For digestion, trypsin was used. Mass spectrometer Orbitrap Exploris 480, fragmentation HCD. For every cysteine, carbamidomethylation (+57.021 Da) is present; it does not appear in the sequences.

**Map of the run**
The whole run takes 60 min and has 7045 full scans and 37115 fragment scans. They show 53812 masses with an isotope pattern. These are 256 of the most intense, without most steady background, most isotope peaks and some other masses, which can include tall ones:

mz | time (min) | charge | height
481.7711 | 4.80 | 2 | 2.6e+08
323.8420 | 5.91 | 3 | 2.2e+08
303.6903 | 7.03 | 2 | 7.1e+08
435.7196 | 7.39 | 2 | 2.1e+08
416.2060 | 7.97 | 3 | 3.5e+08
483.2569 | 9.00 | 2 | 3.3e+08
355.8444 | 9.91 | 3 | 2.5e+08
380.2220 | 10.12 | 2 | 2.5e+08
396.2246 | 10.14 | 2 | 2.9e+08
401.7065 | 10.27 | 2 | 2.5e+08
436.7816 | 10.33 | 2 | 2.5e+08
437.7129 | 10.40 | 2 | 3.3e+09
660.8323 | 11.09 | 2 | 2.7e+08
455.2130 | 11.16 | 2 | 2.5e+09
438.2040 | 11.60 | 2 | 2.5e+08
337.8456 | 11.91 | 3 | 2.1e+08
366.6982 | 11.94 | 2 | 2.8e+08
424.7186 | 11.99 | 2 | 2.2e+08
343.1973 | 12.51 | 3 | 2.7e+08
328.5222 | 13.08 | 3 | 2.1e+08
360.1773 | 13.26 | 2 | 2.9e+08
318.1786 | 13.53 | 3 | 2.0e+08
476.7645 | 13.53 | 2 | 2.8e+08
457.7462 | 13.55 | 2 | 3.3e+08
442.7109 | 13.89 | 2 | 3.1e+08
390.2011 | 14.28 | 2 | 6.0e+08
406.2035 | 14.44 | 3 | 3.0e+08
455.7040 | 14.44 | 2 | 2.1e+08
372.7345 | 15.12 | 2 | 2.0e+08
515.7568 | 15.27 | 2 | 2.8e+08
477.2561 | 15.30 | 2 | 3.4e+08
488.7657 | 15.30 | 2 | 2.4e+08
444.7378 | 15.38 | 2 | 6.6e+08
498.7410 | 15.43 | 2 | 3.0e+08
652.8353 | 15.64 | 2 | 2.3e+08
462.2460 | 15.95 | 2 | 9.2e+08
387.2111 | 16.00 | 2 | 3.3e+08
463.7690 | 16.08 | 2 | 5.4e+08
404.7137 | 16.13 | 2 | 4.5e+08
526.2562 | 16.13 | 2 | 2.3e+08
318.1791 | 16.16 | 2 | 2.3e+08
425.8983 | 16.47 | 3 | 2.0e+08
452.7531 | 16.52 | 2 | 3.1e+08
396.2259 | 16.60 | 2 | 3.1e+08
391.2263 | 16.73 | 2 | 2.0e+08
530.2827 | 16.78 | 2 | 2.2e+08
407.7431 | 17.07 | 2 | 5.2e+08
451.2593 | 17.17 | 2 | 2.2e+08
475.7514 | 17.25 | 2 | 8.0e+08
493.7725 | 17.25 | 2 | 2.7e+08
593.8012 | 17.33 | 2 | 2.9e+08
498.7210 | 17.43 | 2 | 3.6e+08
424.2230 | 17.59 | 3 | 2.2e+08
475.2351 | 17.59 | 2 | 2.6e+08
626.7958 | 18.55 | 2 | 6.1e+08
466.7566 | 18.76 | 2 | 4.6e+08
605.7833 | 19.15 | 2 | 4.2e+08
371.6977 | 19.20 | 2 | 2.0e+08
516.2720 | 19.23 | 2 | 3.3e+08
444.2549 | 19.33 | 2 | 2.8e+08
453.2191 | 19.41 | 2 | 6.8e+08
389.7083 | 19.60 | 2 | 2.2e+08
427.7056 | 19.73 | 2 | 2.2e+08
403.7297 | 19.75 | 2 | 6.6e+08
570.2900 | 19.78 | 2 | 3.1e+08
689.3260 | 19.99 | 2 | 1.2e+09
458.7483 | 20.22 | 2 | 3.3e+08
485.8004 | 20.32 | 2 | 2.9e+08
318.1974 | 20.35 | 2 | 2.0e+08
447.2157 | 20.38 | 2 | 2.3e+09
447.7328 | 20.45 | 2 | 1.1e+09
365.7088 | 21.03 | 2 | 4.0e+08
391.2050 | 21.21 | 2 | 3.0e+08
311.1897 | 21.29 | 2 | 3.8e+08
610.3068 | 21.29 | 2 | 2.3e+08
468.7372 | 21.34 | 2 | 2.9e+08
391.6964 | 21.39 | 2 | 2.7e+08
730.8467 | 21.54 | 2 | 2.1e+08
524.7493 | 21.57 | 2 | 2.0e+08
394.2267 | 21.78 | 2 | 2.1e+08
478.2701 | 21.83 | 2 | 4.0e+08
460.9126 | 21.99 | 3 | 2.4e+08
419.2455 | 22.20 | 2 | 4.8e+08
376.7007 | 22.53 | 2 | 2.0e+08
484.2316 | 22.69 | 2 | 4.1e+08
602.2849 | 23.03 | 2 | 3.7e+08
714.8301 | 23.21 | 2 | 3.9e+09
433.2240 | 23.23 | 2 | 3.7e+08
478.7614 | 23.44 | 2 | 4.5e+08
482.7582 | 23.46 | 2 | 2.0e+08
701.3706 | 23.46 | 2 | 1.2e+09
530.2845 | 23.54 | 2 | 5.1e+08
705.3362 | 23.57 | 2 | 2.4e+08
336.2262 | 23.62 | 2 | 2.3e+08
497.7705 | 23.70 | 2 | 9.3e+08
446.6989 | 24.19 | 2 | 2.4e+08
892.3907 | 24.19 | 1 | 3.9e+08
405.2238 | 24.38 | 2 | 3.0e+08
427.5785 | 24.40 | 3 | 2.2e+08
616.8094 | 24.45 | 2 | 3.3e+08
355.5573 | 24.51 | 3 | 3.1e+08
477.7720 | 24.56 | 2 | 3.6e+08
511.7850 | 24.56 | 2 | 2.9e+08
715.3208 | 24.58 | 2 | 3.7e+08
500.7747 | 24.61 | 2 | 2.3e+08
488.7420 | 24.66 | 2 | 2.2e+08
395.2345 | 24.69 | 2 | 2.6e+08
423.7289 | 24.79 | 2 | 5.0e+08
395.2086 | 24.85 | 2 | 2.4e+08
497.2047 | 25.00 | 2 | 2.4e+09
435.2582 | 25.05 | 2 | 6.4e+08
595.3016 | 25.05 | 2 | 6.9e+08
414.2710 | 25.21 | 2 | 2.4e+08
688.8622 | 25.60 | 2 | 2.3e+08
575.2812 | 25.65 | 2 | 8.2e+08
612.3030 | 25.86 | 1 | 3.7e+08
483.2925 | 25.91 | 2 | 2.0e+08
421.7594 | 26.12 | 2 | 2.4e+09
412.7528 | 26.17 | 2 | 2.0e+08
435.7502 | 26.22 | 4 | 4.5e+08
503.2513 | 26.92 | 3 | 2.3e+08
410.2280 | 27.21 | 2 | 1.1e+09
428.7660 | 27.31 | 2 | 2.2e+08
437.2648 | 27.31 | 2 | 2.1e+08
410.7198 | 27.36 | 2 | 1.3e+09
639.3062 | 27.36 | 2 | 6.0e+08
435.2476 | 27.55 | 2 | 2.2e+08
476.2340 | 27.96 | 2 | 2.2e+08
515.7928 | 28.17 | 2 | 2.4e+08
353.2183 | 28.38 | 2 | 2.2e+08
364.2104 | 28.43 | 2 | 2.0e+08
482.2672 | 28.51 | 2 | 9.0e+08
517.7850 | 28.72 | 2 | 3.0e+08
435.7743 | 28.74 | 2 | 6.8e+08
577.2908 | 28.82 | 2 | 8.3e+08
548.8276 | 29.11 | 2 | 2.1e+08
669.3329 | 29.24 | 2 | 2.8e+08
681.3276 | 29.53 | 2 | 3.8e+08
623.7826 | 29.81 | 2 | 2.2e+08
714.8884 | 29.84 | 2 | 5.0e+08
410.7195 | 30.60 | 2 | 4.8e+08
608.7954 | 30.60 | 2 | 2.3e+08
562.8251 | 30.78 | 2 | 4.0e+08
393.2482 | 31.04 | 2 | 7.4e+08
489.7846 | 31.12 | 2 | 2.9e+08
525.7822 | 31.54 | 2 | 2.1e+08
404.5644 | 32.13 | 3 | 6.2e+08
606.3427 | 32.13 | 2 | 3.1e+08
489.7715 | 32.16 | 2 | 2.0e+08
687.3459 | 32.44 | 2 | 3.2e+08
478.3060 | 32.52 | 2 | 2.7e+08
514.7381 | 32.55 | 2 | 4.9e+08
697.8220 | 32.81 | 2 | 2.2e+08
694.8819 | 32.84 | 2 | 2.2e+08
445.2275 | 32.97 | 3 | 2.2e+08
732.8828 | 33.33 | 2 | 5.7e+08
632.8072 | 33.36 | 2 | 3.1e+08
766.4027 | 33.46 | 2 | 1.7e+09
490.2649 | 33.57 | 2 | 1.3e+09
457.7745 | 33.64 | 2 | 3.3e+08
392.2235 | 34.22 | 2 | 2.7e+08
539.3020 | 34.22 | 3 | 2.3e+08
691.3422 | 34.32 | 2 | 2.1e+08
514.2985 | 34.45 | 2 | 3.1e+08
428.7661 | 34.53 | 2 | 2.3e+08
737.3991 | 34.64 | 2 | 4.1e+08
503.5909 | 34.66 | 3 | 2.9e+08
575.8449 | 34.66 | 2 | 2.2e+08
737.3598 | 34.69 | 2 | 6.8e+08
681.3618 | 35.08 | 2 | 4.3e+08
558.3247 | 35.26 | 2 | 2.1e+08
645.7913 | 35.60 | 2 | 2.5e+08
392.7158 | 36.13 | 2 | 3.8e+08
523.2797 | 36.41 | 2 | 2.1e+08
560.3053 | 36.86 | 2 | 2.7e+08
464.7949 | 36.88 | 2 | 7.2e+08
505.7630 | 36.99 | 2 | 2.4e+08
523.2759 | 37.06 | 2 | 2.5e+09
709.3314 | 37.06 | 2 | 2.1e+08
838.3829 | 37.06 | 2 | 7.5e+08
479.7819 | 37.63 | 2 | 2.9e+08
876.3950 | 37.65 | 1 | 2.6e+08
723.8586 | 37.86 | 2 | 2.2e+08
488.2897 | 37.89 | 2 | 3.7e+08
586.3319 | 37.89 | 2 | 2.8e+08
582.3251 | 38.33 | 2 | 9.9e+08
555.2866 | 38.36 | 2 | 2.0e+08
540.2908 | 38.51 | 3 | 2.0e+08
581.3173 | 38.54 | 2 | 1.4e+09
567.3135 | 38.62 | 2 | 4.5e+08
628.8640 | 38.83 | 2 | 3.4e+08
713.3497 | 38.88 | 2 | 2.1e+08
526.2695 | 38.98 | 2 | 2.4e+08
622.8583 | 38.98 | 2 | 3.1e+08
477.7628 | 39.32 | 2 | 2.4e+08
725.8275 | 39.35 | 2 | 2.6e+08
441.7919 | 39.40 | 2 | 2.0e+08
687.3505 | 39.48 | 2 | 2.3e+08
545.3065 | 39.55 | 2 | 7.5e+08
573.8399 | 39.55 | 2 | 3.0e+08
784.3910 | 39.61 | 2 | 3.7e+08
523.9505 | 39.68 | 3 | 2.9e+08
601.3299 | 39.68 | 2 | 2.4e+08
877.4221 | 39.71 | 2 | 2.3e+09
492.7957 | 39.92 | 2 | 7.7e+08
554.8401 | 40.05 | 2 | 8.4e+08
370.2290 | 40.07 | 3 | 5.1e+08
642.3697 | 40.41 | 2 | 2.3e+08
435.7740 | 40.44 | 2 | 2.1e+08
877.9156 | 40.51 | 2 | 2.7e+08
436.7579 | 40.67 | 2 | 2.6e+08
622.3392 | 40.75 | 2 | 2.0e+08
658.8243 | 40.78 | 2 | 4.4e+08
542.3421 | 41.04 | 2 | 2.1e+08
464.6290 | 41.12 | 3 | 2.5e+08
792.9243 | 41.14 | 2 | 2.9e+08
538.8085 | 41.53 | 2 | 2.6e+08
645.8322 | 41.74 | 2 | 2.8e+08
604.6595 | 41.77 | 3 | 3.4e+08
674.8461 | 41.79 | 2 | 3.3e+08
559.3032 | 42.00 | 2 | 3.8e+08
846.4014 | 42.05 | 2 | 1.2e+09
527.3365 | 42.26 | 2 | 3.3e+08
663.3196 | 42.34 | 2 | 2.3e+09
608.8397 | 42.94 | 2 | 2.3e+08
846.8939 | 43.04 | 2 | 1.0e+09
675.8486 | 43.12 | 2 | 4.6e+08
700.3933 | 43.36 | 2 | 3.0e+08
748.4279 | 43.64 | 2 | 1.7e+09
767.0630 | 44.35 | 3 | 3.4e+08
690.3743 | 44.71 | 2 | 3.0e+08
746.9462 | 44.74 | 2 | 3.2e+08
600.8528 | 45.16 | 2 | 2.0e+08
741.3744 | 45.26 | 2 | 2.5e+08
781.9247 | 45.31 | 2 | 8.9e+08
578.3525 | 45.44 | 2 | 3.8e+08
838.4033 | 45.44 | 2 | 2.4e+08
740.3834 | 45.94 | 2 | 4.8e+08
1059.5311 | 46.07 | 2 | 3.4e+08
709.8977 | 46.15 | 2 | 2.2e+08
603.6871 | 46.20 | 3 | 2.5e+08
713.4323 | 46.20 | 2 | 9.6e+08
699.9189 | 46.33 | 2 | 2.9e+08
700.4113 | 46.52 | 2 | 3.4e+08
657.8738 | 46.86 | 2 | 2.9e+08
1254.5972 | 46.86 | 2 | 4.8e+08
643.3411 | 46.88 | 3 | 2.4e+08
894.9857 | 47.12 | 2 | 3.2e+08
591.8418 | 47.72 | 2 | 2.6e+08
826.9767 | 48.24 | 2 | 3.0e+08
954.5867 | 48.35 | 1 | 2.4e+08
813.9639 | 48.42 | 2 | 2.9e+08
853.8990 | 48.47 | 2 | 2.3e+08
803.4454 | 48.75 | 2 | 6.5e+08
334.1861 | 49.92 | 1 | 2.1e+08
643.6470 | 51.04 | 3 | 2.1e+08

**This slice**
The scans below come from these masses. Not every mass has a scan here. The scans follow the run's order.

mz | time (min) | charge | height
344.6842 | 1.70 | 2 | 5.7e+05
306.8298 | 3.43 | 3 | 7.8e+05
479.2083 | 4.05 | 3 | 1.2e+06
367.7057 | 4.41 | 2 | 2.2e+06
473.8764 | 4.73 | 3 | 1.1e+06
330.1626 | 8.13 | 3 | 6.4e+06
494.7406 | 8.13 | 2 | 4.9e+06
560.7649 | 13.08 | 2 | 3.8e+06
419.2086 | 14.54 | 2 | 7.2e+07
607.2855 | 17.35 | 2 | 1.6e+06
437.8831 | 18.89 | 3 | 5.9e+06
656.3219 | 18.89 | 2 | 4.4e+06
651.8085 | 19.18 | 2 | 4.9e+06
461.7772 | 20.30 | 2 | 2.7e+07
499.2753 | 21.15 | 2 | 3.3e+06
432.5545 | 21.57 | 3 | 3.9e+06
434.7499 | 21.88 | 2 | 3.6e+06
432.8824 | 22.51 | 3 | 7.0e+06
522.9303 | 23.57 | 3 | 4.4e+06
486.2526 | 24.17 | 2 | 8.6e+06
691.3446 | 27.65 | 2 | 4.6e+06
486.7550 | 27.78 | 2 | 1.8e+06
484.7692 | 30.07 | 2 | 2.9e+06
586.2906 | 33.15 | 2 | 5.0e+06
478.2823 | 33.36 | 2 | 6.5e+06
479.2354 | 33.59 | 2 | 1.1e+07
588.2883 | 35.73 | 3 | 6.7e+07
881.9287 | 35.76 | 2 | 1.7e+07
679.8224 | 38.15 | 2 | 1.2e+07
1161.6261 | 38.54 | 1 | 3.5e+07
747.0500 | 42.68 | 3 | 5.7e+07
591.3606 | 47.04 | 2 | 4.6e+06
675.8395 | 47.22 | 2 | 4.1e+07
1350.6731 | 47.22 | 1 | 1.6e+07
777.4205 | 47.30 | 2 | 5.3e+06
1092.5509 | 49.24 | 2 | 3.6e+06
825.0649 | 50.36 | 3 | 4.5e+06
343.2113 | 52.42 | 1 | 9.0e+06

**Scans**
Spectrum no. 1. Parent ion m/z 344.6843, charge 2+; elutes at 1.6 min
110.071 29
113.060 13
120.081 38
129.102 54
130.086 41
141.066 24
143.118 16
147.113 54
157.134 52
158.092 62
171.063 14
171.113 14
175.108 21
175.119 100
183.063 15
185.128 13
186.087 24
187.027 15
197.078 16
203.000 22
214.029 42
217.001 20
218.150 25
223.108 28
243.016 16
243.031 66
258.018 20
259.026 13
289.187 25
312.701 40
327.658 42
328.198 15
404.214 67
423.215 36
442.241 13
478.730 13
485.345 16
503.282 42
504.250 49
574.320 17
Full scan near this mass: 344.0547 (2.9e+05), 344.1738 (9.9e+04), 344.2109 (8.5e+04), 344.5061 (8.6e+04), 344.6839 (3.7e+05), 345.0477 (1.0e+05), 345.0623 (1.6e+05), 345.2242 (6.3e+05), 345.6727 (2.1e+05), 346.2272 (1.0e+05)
Sequence: NAVDAAK, probability 0.99
Marked peaks:
ion	m/z
y1+ +K	147.113
y2+ +A	218.150
y3+ +A	289.187
y4+ +D	404.214
y5+ +V	503.282
y6+ +A	574.320
b2+ +NA	186.087
y1-H2O+	129.102
y1-NH3+	130.086
a2+	158.092

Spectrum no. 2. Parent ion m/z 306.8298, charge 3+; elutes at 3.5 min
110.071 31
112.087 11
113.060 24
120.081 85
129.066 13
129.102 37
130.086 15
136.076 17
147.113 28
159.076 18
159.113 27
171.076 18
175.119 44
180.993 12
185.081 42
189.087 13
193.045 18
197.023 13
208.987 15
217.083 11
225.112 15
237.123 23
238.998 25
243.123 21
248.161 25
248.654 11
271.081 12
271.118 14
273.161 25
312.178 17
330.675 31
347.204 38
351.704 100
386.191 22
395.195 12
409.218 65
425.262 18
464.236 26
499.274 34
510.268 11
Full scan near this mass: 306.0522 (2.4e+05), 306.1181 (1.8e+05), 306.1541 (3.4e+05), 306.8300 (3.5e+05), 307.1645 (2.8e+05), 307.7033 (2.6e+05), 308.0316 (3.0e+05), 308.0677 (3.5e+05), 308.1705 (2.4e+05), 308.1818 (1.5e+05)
Sequence: TDSVANRR, probability 0.55; else other, probability 0.45
Marked peaks:
ion	m/z
y1+ +R	175.119
y6++	351.704
y7++ +D	409.218
b2+ +TD	217.083
y4-NH3+	499.274
a2+	189.087
immonium R-NH3	112.087

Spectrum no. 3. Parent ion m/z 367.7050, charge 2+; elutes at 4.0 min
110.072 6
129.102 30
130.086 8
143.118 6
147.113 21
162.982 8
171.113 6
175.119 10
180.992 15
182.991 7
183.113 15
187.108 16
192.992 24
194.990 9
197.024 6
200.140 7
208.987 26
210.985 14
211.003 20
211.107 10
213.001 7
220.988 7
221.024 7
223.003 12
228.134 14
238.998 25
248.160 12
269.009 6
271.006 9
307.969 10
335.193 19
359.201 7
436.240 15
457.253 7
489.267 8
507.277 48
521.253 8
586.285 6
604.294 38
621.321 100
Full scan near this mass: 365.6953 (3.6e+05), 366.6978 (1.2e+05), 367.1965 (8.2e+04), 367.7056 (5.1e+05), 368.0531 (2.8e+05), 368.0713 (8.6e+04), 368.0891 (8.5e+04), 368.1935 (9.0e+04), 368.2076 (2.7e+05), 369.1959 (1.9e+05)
Sequence: none found

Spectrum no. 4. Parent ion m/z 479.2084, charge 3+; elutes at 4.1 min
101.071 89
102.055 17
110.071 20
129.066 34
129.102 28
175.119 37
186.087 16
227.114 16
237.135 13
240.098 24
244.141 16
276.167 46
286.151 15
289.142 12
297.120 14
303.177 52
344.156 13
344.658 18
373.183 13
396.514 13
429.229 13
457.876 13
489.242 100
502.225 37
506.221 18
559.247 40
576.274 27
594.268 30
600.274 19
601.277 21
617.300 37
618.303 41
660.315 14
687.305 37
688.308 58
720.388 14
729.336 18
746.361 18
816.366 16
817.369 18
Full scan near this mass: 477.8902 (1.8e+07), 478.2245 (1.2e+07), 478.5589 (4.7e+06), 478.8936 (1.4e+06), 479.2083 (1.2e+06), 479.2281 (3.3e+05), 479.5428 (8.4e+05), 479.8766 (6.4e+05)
Sequence: TM(+15.99)HDETAKDDTR, probability 0.90
Marked peaks:
ion	m/z
y1+ +R	175.119
y2+ +T	276.167
y4+ +DD	506.221
y10++	594.268
y10+++	396.514
y3-H2O+	373.183
y5-NH3+	617.300
precursor-CH4SO+++	457.876
immonium E	102.055
immonium H	110.071

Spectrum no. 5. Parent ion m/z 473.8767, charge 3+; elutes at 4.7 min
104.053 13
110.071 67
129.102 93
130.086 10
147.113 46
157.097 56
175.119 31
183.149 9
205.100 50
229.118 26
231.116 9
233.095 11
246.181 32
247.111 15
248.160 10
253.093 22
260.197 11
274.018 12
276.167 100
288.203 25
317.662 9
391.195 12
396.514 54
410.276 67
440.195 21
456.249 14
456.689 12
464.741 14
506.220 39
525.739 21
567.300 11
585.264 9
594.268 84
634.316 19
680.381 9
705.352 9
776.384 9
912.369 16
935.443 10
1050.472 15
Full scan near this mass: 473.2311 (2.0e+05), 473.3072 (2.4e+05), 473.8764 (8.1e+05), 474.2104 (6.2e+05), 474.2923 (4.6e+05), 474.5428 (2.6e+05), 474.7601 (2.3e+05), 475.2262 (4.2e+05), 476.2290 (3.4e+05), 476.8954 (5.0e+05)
Against scan 4, this peptide measures about 16.00 Da lighter. Shared peaks include that scan's y1+, y2+, y4+, y10++ and y10+++.
Sequence: TMHDETAKDDTR, probability 0.99
Marked peaks:
ion	m/z
y1+ +R	175.119
y2+ +T	276.167
y3+ +D	391.195
y4+ +D	506.220
y5+ +K	634.316
y5++	317.662
y6+ +A	705.352
y8+ +ET	935.443
y9+ +D	1050.472
y9++	525.739
y10++ +H	594.268
y10+++	396.514
y11+++ +M	440.195
b2+ +TM	233.095
y10-H2O++	585.264
a2+	205.100
int. HD	253.093
immonium M	104.053
immonium H	110.071

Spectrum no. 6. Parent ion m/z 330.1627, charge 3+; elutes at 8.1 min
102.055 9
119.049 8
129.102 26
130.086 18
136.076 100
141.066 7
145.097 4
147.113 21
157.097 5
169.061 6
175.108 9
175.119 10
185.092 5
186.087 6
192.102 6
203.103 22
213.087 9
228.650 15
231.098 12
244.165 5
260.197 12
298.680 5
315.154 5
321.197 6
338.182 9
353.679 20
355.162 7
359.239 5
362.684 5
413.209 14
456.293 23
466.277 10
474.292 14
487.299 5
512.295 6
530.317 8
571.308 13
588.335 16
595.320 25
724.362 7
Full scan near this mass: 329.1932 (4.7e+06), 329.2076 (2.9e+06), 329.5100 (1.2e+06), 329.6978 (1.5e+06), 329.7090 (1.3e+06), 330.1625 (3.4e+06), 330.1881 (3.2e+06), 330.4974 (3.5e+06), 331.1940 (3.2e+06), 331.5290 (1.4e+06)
Sequence: YTEEYRK, probability 0.99
Marked peaks:
ion	m/z
y1+ +K	147.113
y3+ +YR	466.277
y4+ +E	595.320
y5+ +E	724.362
y5++	362.684
y6++ +T	413.209
y1-H2O+	129.102
y1-NH3+	130.086
y5-H2O++	353.679
int. TE-CO	203.103
int. TE-H2O	213.087
int. TE	231.098
immonium E	102.055
immonium Y	136.076

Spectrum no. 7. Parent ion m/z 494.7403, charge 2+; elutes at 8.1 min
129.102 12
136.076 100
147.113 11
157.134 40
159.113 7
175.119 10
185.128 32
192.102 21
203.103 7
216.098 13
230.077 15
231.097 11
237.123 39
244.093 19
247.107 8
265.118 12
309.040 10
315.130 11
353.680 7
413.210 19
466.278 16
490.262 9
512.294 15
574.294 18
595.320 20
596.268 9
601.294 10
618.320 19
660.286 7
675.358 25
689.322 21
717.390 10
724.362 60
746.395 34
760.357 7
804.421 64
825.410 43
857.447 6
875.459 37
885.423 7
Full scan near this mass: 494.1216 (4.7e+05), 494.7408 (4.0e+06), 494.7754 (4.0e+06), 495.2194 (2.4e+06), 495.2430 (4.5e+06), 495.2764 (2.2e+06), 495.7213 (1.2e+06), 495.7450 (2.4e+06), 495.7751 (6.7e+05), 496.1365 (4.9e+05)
The same neutral mass as scan 6, at another charge and at about the same time. The peaks in common include that scan's y1+, y3+, y4+, y5+ and y6++.
Sequence: YTEEYRK, probability 0.98
Marked peaks:
ion	m/z
y1+ +K	147.113
y3+ +YR	466.278
y4+ +E	595.320
y5+ +E	724.362
y6+ +T	825.410
y6++	413.210
b2+ +YT	265.118
y1-H2O+	129.102
y5-H2O++	353.680
b2-H2O+	247.107
a2+	237.123
immonium Y	136.076

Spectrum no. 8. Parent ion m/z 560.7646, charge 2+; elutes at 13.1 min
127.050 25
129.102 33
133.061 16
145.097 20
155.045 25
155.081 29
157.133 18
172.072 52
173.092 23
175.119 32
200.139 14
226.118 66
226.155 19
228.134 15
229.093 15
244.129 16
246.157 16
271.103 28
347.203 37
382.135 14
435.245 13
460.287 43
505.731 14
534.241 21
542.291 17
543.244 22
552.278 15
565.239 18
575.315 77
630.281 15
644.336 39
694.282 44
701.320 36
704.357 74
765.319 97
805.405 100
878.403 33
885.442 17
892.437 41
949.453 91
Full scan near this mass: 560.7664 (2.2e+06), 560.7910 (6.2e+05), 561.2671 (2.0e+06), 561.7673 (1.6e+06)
Sequence: GNGSTEDLTAR, probability 0.99
Marked peaks:
ion	m/z
y1+ +R	175.119
y2+ +A	246.157
y3+ +T	347.203
y4+ +L	460.287
y5+ +D	575.315
y6+ +E	704.357
y7+ +T	805.405
y8+ +S	892.437
y9+ +G	949.453
b2+ +GN	172.072
b3+ +G	229.093
b2-NH3+	155.045
int. TA-CO	145.097
int. TA-H2O	155.081
int. TA	173.092

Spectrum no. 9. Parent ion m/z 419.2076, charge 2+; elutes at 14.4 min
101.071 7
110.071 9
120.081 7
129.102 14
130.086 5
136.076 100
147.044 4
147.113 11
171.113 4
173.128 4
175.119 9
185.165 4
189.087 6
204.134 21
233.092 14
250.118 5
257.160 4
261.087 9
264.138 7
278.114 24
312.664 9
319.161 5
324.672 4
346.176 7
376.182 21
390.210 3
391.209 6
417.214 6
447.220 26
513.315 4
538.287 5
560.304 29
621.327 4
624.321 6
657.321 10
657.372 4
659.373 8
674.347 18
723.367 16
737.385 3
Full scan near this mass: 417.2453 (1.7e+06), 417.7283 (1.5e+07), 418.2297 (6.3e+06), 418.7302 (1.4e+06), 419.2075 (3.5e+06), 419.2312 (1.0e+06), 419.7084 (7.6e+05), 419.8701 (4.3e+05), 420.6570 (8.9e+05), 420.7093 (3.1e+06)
Sequence: no confident match

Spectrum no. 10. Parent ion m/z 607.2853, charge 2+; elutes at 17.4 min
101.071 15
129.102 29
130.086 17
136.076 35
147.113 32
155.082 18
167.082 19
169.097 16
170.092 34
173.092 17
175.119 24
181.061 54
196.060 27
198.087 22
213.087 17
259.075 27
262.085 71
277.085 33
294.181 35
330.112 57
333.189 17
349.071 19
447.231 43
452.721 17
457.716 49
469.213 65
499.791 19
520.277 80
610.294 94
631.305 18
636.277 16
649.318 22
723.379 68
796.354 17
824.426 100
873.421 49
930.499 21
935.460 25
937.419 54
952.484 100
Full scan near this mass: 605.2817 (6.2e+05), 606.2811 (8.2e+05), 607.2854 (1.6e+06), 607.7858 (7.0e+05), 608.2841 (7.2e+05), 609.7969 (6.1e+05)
Sequence: NM(+15.99)QTLYNTGR, probability 0.99
Marked peaks:
ion	m/z
y1+ +R	175.119
y3+ +TG	333.189
y4+ +N	447.231
y5+ +Y	610.294
y6+ +L	723.379
y7+ +T	824.426
y8+ +Q	952.484
b2+ +NM(+15.99)	262.085
y8-NH3+	935.460
b2-CH4SO+	198.087
immonium Q	101.071
immonium Y	136.076

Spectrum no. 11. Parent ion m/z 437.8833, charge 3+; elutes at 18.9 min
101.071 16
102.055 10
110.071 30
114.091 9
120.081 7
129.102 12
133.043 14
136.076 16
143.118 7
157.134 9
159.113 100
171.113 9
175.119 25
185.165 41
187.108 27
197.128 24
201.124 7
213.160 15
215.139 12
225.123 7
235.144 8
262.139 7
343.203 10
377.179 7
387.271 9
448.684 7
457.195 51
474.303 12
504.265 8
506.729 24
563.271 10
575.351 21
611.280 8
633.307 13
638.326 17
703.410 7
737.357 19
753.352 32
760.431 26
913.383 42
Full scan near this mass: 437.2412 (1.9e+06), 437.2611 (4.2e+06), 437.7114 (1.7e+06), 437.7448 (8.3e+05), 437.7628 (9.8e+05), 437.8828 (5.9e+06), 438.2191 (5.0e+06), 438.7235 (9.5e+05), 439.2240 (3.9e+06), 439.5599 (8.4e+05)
Sequence: SVIVCN(+0.98)GYKDR, probability 0.99
Marked peaks:
ion	m/z
y1+ +R	175.119
y5+	638.326
y6+ +N(+0.98)	753.352
y6++	377.179
y7+ +C	913.383
y7++	457.195
y8++ +V	506.729
y9++ +I	563.271
b2+ +SV	187.108
y7-NH3++	448.684
a2+	159.113
int. VI-CO	185.165
int. VI	213.160
immonium C(cam)	133.043
immonium Y	136.076

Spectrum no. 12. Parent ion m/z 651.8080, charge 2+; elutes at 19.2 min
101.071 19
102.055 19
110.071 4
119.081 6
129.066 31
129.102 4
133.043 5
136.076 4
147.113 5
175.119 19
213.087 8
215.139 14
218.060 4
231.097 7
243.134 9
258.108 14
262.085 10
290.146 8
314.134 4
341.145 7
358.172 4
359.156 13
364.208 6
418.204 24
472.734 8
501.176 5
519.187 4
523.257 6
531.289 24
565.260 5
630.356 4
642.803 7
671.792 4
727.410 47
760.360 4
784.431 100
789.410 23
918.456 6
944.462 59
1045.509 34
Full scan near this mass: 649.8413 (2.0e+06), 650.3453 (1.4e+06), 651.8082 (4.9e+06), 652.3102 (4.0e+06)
Sequence: GAETCGPVIQDR, probability 0.99
Marked peaks:
ion	m/z
y1+ +R	175.119
y2+ +D	290.146
y3+ +Q	418.204
y4+ +I	531.289
y5+ +V	630.356
y6+ +P	727.410
y6++	364.208
y7+ +G	784.431
y8+ +C	944.462
y8++	472.734
y9+ +T	1045.509
y9++	523.257
b2+ +GA	129.066
b3+ +E	258.108
b4+ +T	359.156
b5+ +C	519.187
b4-H2O+	341.145
b5-H2O+	501.176
a2+	101.071
precursor-H2O++	642.803
int. ET-H2O	213.087
int. CG	218.060
int. ET	231.097
int. TC	262.085
immonium E	102.055
immonium C(cam)	133.043

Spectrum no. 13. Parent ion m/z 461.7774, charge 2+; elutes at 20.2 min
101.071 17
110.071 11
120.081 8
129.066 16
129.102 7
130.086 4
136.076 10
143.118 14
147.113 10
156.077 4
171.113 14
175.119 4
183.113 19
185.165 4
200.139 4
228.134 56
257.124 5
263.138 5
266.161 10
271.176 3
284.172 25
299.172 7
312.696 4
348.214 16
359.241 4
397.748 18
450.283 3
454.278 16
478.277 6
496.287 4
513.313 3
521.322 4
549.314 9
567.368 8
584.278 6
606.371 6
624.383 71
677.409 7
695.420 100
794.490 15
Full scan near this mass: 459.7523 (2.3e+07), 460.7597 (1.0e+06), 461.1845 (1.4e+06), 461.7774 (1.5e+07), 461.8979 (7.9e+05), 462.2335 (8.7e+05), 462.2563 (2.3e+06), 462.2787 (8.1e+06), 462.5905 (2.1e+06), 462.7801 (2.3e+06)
Sequence: GAVAGLGLHK, probability 0.99
Marked peaks:
ion	m/z
y1+ +K	147.113
y2+ +H	284.172
y4+ +GL	454.278
y6+ +GL	624.383
y6++	312.696
y7+ +A	695.420
y7++	348.214
y8+ +V	794.490
y8++	397.748
b2+ +GA	129.066
b3+ +V	228.134
b4+ +A	299.172
y1-H2O+	129.102
y1-NH3+	130.086
y2-H2O+	266.161
a2+	101.071
a3+	200.139
a4+	271.176
int. AV-CO	143.118
int. AV	171.113
immonium H	110.071

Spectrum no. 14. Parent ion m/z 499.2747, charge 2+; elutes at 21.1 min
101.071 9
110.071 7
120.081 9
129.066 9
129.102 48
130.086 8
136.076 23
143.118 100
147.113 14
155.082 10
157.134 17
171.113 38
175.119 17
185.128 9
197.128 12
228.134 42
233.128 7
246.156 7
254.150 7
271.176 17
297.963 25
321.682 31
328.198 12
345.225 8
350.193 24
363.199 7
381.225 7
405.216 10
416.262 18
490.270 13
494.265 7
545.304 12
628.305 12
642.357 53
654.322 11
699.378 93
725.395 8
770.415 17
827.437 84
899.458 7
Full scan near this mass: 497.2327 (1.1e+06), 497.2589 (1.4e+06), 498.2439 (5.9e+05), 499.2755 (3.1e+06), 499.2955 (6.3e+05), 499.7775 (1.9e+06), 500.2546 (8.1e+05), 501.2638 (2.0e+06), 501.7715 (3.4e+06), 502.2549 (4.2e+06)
Sequence: GLGAGPEAVAR, probability 0.99
Marked peaks:
ion	m/z
y1+ +R	175.119
y2+ +A	246.156
y3+ +V	345.225
y4+ +A	416.262
y5+ +E	545.304
y6+ +P	642.357
y6++	321.682
y7+ +G	699.378
y7++	350.193
y8+ +A	770.415
y9+ +G	827.437
b2+ +GL	171.113
b3+ +G	228.134
y3-NH3+	328.198
y9-H2O++	405.216
a2+	143.118
precursor-H2O++	490.270
int. GA-CO	101.071
int. GA	129.066
int. GP	155.082

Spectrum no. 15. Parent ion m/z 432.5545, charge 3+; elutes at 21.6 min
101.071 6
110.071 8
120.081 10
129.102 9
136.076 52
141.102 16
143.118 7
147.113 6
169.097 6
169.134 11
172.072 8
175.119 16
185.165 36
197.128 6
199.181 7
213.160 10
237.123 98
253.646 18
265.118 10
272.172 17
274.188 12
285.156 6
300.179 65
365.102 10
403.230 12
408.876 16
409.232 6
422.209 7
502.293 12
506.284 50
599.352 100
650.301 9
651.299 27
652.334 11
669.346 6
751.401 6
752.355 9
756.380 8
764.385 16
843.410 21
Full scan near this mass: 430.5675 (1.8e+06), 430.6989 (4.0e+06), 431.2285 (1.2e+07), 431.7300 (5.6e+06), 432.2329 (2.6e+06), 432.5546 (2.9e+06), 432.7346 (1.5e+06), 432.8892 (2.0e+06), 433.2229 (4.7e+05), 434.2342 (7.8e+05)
Sequence: APNGLSSYPHPR, probability 0.99
Marked peaks:
ion	m/z
y1+ +R	175.119
y2+ +P	272.172
y3+ +H	409.232
y4+ +P	506.284
y4++	253.646
y5+ +Y	669.346
y6+ +S	756.380
y7+ +S	843.410
y7++	422.209
y11+++	408.876
b2+ +AP	169.097
a2+	141.102
int. NGL	285.156
immonium H	110.071
immonium Y	136.076

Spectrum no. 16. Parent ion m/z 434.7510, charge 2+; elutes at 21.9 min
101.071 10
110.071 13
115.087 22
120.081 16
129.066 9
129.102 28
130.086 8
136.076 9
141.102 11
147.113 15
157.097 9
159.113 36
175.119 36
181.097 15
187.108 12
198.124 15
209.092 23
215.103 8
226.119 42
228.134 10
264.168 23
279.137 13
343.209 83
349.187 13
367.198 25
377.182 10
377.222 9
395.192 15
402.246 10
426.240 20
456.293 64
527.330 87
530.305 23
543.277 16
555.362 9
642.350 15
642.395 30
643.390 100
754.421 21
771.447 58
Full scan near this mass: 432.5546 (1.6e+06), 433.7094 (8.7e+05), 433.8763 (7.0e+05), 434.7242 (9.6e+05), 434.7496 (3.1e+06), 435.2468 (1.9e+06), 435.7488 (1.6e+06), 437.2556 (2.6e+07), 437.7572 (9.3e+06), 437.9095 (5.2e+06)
Sequence: unassigned

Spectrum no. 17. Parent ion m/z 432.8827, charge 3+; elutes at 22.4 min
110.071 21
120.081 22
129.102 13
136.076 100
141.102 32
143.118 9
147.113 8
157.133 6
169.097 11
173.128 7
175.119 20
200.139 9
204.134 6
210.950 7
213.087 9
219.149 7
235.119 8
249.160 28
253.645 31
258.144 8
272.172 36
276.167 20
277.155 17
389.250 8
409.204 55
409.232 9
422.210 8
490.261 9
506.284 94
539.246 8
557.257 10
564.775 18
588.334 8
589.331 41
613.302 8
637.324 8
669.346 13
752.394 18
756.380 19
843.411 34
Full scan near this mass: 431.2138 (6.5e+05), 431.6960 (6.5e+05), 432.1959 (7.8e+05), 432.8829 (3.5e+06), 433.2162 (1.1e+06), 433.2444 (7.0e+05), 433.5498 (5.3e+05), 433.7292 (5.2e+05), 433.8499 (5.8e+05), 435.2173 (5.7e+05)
Against scan 15, the neutral mass is about 0.98 Da heavier. Recurring here: that scan's y2+, y3+, y4+, y4++, y5+, y6+, y7+ and y7++. Shifted by that mass, divided by the ion's charge: scan 15's y11+++ to 409.204.
Sequence: APN(+0.98)GLSSYPHPR, probability 0.95
Marked peaks:
ion	m/z
y1+ +R	175.119
y2+ +P	272.172
y3+ +H	409.232
y4+ +P	506.284
y4++	253.645
y5+ +Y	669.346
y6+ +S	756.380
y7+ +S	843.411
y7++	422.210
y10++ +N(+0.98)GL	564.775
y11++ +P	613.302
y11+++	409.204
b2+ +AP	169.097
a2+	141.102
int. PN(+0.98)	213.087
int. PH	235.119
int. GLS	258.144
int. PN(+0.98)GLSS	557.257
immonium H	110.071
immonium Y	136.076

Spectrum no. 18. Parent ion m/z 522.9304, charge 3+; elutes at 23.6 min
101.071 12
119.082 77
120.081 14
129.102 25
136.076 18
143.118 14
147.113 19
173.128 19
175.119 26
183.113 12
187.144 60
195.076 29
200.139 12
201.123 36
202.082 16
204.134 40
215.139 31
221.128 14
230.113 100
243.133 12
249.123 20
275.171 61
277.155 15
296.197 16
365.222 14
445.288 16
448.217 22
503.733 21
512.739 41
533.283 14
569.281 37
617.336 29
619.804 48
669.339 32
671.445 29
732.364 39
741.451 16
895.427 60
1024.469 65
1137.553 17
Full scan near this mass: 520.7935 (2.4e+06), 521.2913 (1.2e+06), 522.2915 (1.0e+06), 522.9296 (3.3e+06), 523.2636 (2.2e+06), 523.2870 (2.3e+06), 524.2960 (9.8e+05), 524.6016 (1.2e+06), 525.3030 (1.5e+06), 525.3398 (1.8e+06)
Sequence: TQVTIEYDGDKAAR, probability 0.99
Marked peaks:
ion	m/z
y1+ +R	175.119
y4+ +KAA	445.288
y6+ +GD	617.336
y7+ +D	732.364
y8+ +Y	895.427
y8++	448.217
y9+ +E	1024.469
y9++	512.739
y10+ +I	1137.553
y10++	569.281
y11++ +T	619.804
y12++ +V	669.339
b2+ +TQ	230.113
y9-H2O++	503.733
int. VT-CO	173.128
int. VT-H2O	183.113
int. TI-CO	187.144
int. KA	200.139
int. VT	201.123
int. TI	215.139
int. IE	243.133
immonium Q	101.071
immonium Y	136.076

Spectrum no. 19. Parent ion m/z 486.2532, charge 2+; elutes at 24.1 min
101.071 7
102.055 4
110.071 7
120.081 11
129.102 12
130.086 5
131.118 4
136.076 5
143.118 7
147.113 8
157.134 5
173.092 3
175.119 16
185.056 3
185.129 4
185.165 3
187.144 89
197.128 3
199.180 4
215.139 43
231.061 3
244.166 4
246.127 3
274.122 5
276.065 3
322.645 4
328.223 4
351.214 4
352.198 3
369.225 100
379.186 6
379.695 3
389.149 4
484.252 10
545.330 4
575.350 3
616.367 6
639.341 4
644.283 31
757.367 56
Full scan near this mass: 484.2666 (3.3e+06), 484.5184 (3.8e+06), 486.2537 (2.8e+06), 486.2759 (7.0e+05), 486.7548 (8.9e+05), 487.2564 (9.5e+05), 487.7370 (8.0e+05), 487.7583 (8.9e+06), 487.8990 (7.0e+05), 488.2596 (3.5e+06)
Sequence: TLLCDPPR, probability 0.99
Marked peaks:
ion	m/z
y1+ +R	175.119
y3+ +PP	369.225
y4+ +D	484.252
y5+ +C	644.283
y5++	322.645
y6+ +L	757.367
y6++	379.186
b2+ +TL	215.139
b3+ +L	328.223
y3-H2O+	351.214
y3-NH3+	352.198
b2-H2O+	197.128
a2+	187.144
int. LC-CO	246.127
int. LC	274.122
int. CD	276.065
int. LCD	389.149

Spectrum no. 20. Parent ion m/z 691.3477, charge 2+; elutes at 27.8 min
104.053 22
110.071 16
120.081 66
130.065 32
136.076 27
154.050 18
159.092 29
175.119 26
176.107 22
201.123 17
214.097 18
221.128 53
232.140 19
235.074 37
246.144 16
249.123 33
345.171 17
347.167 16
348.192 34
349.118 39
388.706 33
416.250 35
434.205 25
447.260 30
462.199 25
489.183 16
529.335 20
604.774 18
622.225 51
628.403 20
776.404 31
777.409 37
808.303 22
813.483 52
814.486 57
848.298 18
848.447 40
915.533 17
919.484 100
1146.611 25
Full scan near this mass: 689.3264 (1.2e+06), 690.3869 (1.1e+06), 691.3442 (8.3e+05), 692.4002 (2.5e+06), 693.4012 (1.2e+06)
Sequence: SM(+15.99)NIAASSELVSR isolated at M+1, probability 0.99
Marked peaks:
ion	m/z
y1+ +R	175.119
y7+	777.409
y8+ +A	848.447
y9+ +A	919.484
y11+ +NI	1146.611
b2+ +SM(+15.99)	235.074
b3+ +N	349.118
b4+ +I	462.199
a4+	434.205
immonium M	104.053

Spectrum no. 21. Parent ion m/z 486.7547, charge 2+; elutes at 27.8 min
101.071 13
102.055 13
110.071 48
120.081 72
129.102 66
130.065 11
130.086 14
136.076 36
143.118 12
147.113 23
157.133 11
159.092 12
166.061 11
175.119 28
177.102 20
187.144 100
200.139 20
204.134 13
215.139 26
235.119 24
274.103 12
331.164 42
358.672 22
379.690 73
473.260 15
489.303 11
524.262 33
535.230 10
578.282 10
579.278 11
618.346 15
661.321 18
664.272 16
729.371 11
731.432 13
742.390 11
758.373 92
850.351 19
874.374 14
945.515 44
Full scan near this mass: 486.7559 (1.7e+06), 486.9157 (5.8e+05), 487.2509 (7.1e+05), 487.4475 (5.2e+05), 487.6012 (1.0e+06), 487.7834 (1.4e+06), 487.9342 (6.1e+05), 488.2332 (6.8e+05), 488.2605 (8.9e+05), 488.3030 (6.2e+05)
Sequence: TIPHWYR, probability 0.90
Marked peaks:
ion	m/z
y1+ +R	175.119
y3+ +WY	524.262
y4+ +H	661.321
y4++	331.164
y5+ +P	758.373
y5++	379.690
b2+ +TI	215.139
a2+	187.144
int. PH	235.119
immonium H	110.071
immonium Y	136.076
immonium W	159.092

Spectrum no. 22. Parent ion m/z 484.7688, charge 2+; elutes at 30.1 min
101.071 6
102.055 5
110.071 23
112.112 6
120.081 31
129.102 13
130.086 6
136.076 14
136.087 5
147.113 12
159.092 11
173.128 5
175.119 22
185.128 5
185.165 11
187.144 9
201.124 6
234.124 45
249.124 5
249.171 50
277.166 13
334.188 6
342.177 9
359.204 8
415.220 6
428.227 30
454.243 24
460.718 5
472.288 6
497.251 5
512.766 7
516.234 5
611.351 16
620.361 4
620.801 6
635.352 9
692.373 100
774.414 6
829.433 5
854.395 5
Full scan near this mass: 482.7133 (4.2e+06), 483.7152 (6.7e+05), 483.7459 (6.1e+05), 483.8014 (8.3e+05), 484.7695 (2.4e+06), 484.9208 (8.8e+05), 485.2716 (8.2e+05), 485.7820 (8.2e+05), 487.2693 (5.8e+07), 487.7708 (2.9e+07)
Sequence: (+26.02)-LHGYLPSR, probability 0.90
Marked peaks:
ion	m/z
y1+ +R	175.119
y3+ +PS	359.204
y4+ +L	472.288
y5+ +Y	635.352
y6+ +G	692.373
y7+ +H	829.433
y7++	415.220
b2+ +(+26.02)-LH	277.166
b3+ +G	334.188
b4+ +Y	497.251
y3-NH3+	342.177
a1+	112.112
a2+	249.171
immonium H	110.071
immonium Y	136.076

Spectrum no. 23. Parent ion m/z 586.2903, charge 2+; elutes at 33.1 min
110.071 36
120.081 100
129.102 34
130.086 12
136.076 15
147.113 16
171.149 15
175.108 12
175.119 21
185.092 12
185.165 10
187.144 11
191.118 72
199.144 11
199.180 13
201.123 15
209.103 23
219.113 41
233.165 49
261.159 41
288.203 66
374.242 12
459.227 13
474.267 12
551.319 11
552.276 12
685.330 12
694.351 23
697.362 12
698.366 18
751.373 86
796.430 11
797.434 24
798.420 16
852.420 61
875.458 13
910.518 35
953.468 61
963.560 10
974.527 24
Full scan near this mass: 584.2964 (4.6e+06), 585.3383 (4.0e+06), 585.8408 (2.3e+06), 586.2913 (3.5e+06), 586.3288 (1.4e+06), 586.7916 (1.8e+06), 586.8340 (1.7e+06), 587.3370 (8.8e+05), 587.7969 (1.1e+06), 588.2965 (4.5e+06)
Sequence: AFTTGGYADLR, probability 0.99
Marked peaks:
ion	m/z
y1+ +R	175.119
y2+ +L	288.203
y4+ +AD	474.267
y6+ +GY	694.351
y7+ +G	751.373
y8+ +T	852.420
y9+ +T	953.468
b2+ +AF	219.113
a2+	191.118
immonium F	120.081
immonium Y	136.076

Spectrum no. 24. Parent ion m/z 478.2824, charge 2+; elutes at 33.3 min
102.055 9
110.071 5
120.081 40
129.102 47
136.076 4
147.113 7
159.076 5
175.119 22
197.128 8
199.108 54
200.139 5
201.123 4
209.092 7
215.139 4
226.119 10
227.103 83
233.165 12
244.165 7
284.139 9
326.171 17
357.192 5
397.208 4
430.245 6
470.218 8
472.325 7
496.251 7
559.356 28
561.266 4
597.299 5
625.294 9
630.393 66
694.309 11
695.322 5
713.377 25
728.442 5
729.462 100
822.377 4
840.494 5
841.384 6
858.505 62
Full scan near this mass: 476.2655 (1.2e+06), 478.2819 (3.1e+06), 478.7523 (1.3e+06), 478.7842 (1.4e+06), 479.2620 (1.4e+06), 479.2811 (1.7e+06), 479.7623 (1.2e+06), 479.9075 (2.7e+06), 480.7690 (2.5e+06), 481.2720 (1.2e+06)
Sequence: PEVASALLR, probability 0.99
Marked peaks:
ion	m/z
y1+ +R	175.119
y4+ +ALL	472.325
y5+ +S	559.356
y6+ +A	630.393
y7+ +V	729.462
y8+ +E	858.505
b2+ +PE	227.103
b3+ +V	326.171
b4+ +A	397.208
y8-H2O+	840.494
b2-H2O+	209.092
a2+	199.108
int. AS	159.076
immonium E	102.055

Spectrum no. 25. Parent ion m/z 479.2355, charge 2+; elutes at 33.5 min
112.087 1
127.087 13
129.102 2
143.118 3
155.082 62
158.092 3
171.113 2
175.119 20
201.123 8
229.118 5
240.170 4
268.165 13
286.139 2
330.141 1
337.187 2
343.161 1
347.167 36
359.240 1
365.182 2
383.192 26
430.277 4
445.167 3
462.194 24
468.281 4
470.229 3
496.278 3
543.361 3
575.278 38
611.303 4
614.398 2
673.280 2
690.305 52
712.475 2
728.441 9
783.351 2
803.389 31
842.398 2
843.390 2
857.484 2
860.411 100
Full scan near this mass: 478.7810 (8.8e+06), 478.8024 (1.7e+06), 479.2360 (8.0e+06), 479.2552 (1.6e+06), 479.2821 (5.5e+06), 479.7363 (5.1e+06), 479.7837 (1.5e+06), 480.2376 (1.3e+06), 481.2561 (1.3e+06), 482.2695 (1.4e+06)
Sequence: PGLDIDGDR, probability 0.99
Marked peaks:
ion	m/z
y1+ +R	175.119
y3+ +GD	347.167
y4+ +D	462.194
y5+ +I	575.278
y6+ +D	690.305
y7+ +L	803.389
y8+ +G	860.411
b2+ +PG	155.082
b3+ +L	268.165
b4+ +D	383.192
b5+ +I	496.278
b6+ +D	611.303
b8+ +GD	783.351
y1-NH3+	158.092
y3-NH3+	330.141
y4-NH3+	445.167
y6-NH3+	673.280
y8-H2O+	842.398
y8-NH3+	843.390
b4-H2O+	365.182
a2+	127.087
a3+	240.170
a5+	468.281
precursor-H2O++	470.229
int. GL-CO	143.118
int. GL	171.113
int. LD-CO	201.123
int. LD	229.118
int. GLD	286.139
immonium R-NH3	112.087

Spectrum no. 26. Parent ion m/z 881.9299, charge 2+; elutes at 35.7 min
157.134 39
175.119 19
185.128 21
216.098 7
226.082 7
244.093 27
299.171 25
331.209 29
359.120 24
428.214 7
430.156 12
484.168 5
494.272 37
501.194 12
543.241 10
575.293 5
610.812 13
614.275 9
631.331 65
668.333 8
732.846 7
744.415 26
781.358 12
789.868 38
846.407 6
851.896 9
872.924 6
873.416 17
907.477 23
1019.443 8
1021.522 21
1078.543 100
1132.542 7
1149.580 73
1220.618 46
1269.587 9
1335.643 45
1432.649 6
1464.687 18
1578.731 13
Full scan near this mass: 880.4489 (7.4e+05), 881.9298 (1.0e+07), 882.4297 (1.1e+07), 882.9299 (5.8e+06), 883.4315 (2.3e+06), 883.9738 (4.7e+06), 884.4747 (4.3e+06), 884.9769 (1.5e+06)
Sequence: AINEDAAGNYIHYGVR, probability 0.99
Marked peaks:
ion	m/z
y1+ +R	175.119
y3+ +GV	331.209
y4+ +Y	494.272
y5+ +H	631.331
y6+ +I	744.415
y7+ +Y	907.477
y8+ +N	1021.522
y9+ +G	1078.543
y10+ +A	1149.580
y10++	575.293
y11+ +A	1220.618
y11++	610.812
y12+ +D	1335.643
y13+ +E	1464.687
y13++	732.846
y14+ +N	1578.731
y14++	789.868
y15++ +I	846.407
b2+ +AI	185.128
b3+ +N	299.171
b4+ +E	428.214
b5+ +D	543.241
b6+ +A	614.275
b10+	1019.443
b12+ +IH	1269.587
b13+ +Y	1432.649
y14-NH3++	781.358
a2+	157.134
precursor-H2O++	872.924
precursor-NH3++	873.416
int. NE-CO	216.098
int. NE-H2O	226.082
int. NE	244.093
int. NED	359.120
int. NEDA	430.156

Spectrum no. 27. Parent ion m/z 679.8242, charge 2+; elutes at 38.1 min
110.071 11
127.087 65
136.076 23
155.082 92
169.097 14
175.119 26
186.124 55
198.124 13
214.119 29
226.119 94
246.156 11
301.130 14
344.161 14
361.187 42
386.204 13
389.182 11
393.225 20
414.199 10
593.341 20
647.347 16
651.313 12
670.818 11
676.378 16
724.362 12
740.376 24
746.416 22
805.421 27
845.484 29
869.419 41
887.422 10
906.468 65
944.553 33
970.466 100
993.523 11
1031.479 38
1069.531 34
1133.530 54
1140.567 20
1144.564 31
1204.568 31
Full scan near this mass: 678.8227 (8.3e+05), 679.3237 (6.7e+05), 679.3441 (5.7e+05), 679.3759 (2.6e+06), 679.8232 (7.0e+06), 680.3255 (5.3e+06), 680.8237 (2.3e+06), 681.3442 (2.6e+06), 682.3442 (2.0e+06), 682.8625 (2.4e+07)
Sequence: GPAYTEM(+15.99)SLFAR, probability 0.99
Marked peaks:
ion	m/z
y1+ +R	175.119
y2+ +A	246.156
y3+ +F	393.225
y5+ +SL	593.341
y6+ +M(+15.99)	740.376
y7+ +E	869.419
y8+ +T	970.466
y9+ +Y	1133.530
y10+ +A	1204.568
y11++ +P	651.313
b2+ +GP	155.082
b3+ +A	226.119
b4+ +Y	389.182
y6-CH4SO+	676.378
y7-CH4SO+	805.421
y8-CH4SO+	906.468
y9-CH4SO+	1069.531
y10-CH4SO+	1140.567
a2+	127.087
a3+	198.124
a4+	361.187
precursor-H2O++	670.818
int. PA	169.097
immonium Y	136.076
Apparently also in the isolation window: NVLGSYGYSEIR/2 at m/z 679.34, with b2+ 214.119, y6+ 724.362, y7+ 887.422, y9+ 1031.479, y10+ 1144.564

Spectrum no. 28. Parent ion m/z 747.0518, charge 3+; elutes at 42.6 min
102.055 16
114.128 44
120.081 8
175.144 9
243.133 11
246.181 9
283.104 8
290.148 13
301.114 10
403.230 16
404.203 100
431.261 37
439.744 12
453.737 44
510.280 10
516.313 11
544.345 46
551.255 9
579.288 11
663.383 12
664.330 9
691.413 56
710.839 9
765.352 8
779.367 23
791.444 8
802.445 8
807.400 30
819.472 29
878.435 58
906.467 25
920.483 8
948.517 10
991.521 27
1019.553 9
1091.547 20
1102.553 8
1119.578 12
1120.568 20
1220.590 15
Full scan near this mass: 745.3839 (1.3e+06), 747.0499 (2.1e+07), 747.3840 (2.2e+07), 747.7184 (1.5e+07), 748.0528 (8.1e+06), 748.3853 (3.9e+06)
Sequence: no peptide assigned

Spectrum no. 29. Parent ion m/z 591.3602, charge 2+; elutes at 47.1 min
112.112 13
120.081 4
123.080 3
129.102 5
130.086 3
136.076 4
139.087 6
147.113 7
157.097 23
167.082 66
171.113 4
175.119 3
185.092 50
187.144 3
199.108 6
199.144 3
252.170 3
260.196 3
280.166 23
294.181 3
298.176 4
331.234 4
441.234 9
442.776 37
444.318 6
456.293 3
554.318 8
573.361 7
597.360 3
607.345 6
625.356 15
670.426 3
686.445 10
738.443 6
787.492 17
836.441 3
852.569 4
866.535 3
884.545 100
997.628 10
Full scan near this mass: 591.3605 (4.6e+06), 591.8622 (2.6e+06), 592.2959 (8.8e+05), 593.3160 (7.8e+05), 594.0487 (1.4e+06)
Sequence: (+26.02)-ASLPTIELALK, probability 0.85; else other, probability 0.15
Marked peaks:
ion	m/z
y1+ +K	147.113
y2+ +L	260.196
y3+ +A	331.234
y4+ +L	444.318
y5+ +E	573.361
y6+ +I	686.445
y7+ +T	787.492
y8+ +P	884.545
y8++	442.776
y9+ +L	997.628
b2+ +(+26.02)-AS	185.092
b3+ +L	298.176
y1-H2O+	129.102
y1-NH3+	130.086
y8-H2O+	866.535
b2-H2O+	167.082
b3-H2O+	280.166
a2+	157.097
int. PT-CO	171.113
int. PT	199.108
int. PTIE	441.234
int. PTIEL	554.318
int. PTIELA	625.356

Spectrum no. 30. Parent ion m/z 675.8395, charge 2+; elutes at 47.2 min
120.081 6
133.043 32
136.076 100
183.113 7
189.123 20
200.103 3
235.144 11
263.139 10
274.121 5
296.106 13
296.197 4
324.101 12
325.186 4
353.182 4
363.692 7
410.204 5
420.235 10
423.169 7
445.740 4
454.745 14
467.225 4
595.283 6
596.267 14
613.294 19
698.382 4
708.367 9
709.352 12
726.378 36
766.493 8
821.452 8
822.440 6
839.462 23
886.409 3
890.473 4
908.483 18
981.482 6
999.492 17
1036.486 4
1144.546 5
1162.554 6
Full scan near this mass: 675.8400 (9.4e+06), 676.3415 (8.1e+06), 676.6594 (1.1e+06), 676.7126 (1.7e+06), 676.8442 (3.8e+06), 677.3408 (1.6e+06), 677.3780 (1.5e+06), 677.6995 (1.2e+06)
Sequence: QAGLGGEIICYVA, probability 0.99
Marked peaks:
ion	m/z
y2+ +VA	189.123
b2+ +QA	200.103
b7+	613.294
b8+ +I	726.378
b9+ +I	839.462
b10+ +C	999.492
b11+ +Y	1162.554
b4-NH3+	353.182
b5-NH3+	410.204
b6-NH3+	467.225
b7-H2O+	595.283
b7-NH3+	596.267
b8-H2O+	708.367
b8-NH3+	709.352
b9-H2O+	821.452
b9-NH3+	822.440
b11-H2O+	1144.546
a8+	698.382
int. YV-CO	235.144
int. YV	263.139
int. IC	274.121
int. CY-CO	296.106
int. CY	324.101
int. CYV	423.169
immonium C(cam)	133.043
immonium Y	136.076

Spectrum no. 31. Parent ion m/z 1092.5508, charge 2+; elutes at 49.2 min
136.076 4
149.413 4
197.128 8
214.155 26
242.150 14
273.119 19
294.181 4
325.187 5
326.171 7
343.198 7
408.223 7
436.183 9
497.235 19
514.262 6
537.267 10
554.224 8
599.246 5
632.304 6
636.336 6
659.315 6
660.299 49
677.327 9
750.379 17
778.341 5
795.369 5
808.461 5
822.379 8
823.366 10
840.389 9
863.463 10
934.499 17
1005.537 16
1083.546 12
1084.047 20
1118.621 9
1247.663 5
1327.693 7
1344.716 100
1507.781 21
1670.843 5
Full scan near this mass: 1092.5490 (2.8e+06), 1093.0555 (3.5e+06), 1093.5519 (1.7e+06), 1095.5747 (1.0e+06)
Sequence: QITGNYYPELAALNVENFK, probability 0.99
Marked peaks:
ion	m/z
y2+ +FK	294.181
y3+ +N	408.223
y4+ +E	537.267
y5+ +V	636.336
y6+ +N	750.379
y7+ +L	863.463
y8+ +A	934.499
y9+ +A	1005.537
y10+ +L	1118.621
y11+ +E	1247.663
y12+ +P	1344.716
y13+ +Y	1507.781
y14+ +Y	1670.843
b2+ +QI	242.150
b3+ +T	343.198
b5+ +GN	514.262
b6+ +Y	677.327
b7+ +Y	840.389
y12-NH3+	1327.693
b3-H2O+	325.187
b3-NH3+	326.171
b5-NH3+	497.235
b6-H2O+	659.315
b6-NH3+	660.299
b7-H2O+	822.379
b7-NH3+	823.366
a2+	214.155
precursor-H2O++	1083.546
precursor-NH3++	1084.047
int. TGN	273.119
int. TGNY	436.183
immonium Y	136.076

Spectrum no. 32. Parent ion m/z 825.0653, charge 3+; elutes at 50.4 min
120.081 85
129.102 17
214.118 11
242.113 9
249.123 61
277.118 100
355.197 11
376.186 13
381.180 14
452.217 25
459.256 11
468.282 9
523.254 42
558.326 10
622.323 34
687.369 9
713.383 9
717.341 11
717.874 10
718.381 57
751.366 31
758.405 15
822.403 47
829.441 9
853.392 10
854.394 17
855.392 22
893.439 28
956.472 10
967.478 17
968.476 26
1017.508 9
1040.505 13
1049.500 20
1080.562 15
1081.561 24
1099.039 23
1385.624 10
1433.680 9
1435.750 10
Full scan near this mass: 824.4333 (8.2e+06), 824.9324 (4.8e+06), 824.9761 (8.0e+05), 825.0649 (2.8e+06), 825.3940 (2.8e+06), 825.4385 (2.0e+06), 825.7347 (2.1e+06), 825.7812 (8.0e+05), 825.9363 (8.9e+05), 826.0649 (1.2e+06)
Sequence: FEVGEGIEKVETDFAAEVAAM(+15.99)SK, probability 0.99
Marked peaks:
ion	m/z
y3+ +M(+15.99)SK	381.180
y4+ +A	452.217
y5+ +A	523.254
y6+ +V	622.323
y7+ +E	751.366
y8+ +A	822.403
y9+ +A	893.439
y10+ +F	1040.505
y13+ +ETD	1385.624
y18++	956.472
y20++ +GE	1049.500
y21++ +V	1099.039
b2+ +FE	277.118
b3+ +V	376.186
b13+	1433.680
b13++	717.341
y1-H2O+	129.102
y5-CH4SO+	459.256
y6-CH4SO+	558.326
y7-CH4SO+	687.369
y8-CH4SO+	758.405
y9-CH4SO+	829.441
y20-CH4SO++	1017.508
a2+	249.123
immonium F	120.081

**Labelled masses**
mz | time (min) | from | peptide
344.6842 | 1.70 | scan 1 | NAVDAAK
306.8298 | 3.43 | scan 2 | TDSVANRR (uncertain)
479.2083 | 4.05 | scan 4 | TM(+15.99)HDETAKDDTR
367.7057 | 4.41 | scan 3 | unknown
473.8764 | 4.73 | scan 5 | TMHDETAKDDTR
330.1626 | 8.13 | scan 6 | YTEEYRK
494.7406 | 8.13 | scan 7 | YTEEYRK
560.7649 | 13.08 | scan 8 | GNGSTEDLTAR
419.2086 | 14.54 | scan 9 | unknown
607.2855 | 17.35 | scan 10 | NM(+15.99)QTLYNTGR
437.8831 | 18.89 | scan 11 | SVIVCN(+0.98)GYKDR
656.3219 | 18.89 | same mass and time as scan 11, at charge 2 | SVIVCN(+0.98)GYKDR
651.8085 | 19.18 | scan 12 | GAETCGPVIQDR
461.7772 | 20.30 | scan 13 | GAVAGLGLHK
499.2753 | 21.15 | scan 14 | GLGAGPEAVAR
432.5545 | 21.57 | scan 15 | APNGLSSYPHPR
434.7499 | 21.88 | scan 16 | unknown
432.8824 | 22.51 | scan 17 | APN(+0.98)GLSSYPHPR
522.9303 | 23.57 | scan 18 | TQVTIEYDGDKAAR
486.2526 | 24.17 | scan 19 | TLLCDPPR
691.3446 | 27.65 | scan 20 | SM(+15.99)NIAASSELVSR isolated at M+1
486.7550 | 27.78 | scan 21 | TIPHWYR
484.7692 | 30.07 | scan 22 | (+26.02)-LHGYLPSR
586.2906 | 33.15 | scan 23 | AFTTGGYADLR
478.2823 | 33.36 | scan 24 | PEVASALLR
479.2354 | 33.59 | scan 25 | PGLDIDGDR
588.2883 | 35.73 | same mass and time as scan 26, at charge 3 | AINEDAAGNYIHYGVR
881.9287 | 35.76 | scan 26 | AINEDAAGNYIHYGVR
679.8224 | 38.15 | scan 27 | GPAYTEM(+15.99)SLFAR
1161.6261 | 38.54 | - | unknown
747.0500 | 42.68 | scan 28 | unknown
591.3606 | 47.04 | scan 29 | (+26.02)-ASLPTIELALK
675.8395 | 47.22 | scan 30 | QAGLGGEIICYVA
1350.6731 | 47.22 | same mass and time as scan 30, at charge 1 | QAGLGGEIICYVA
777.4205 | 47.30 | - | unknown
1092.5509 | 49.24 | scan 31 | QITGNYYPELAALNVENFK
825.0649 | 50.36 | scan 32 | FEVGEGIEKVETDFAAEVAAM(+15.99)SK
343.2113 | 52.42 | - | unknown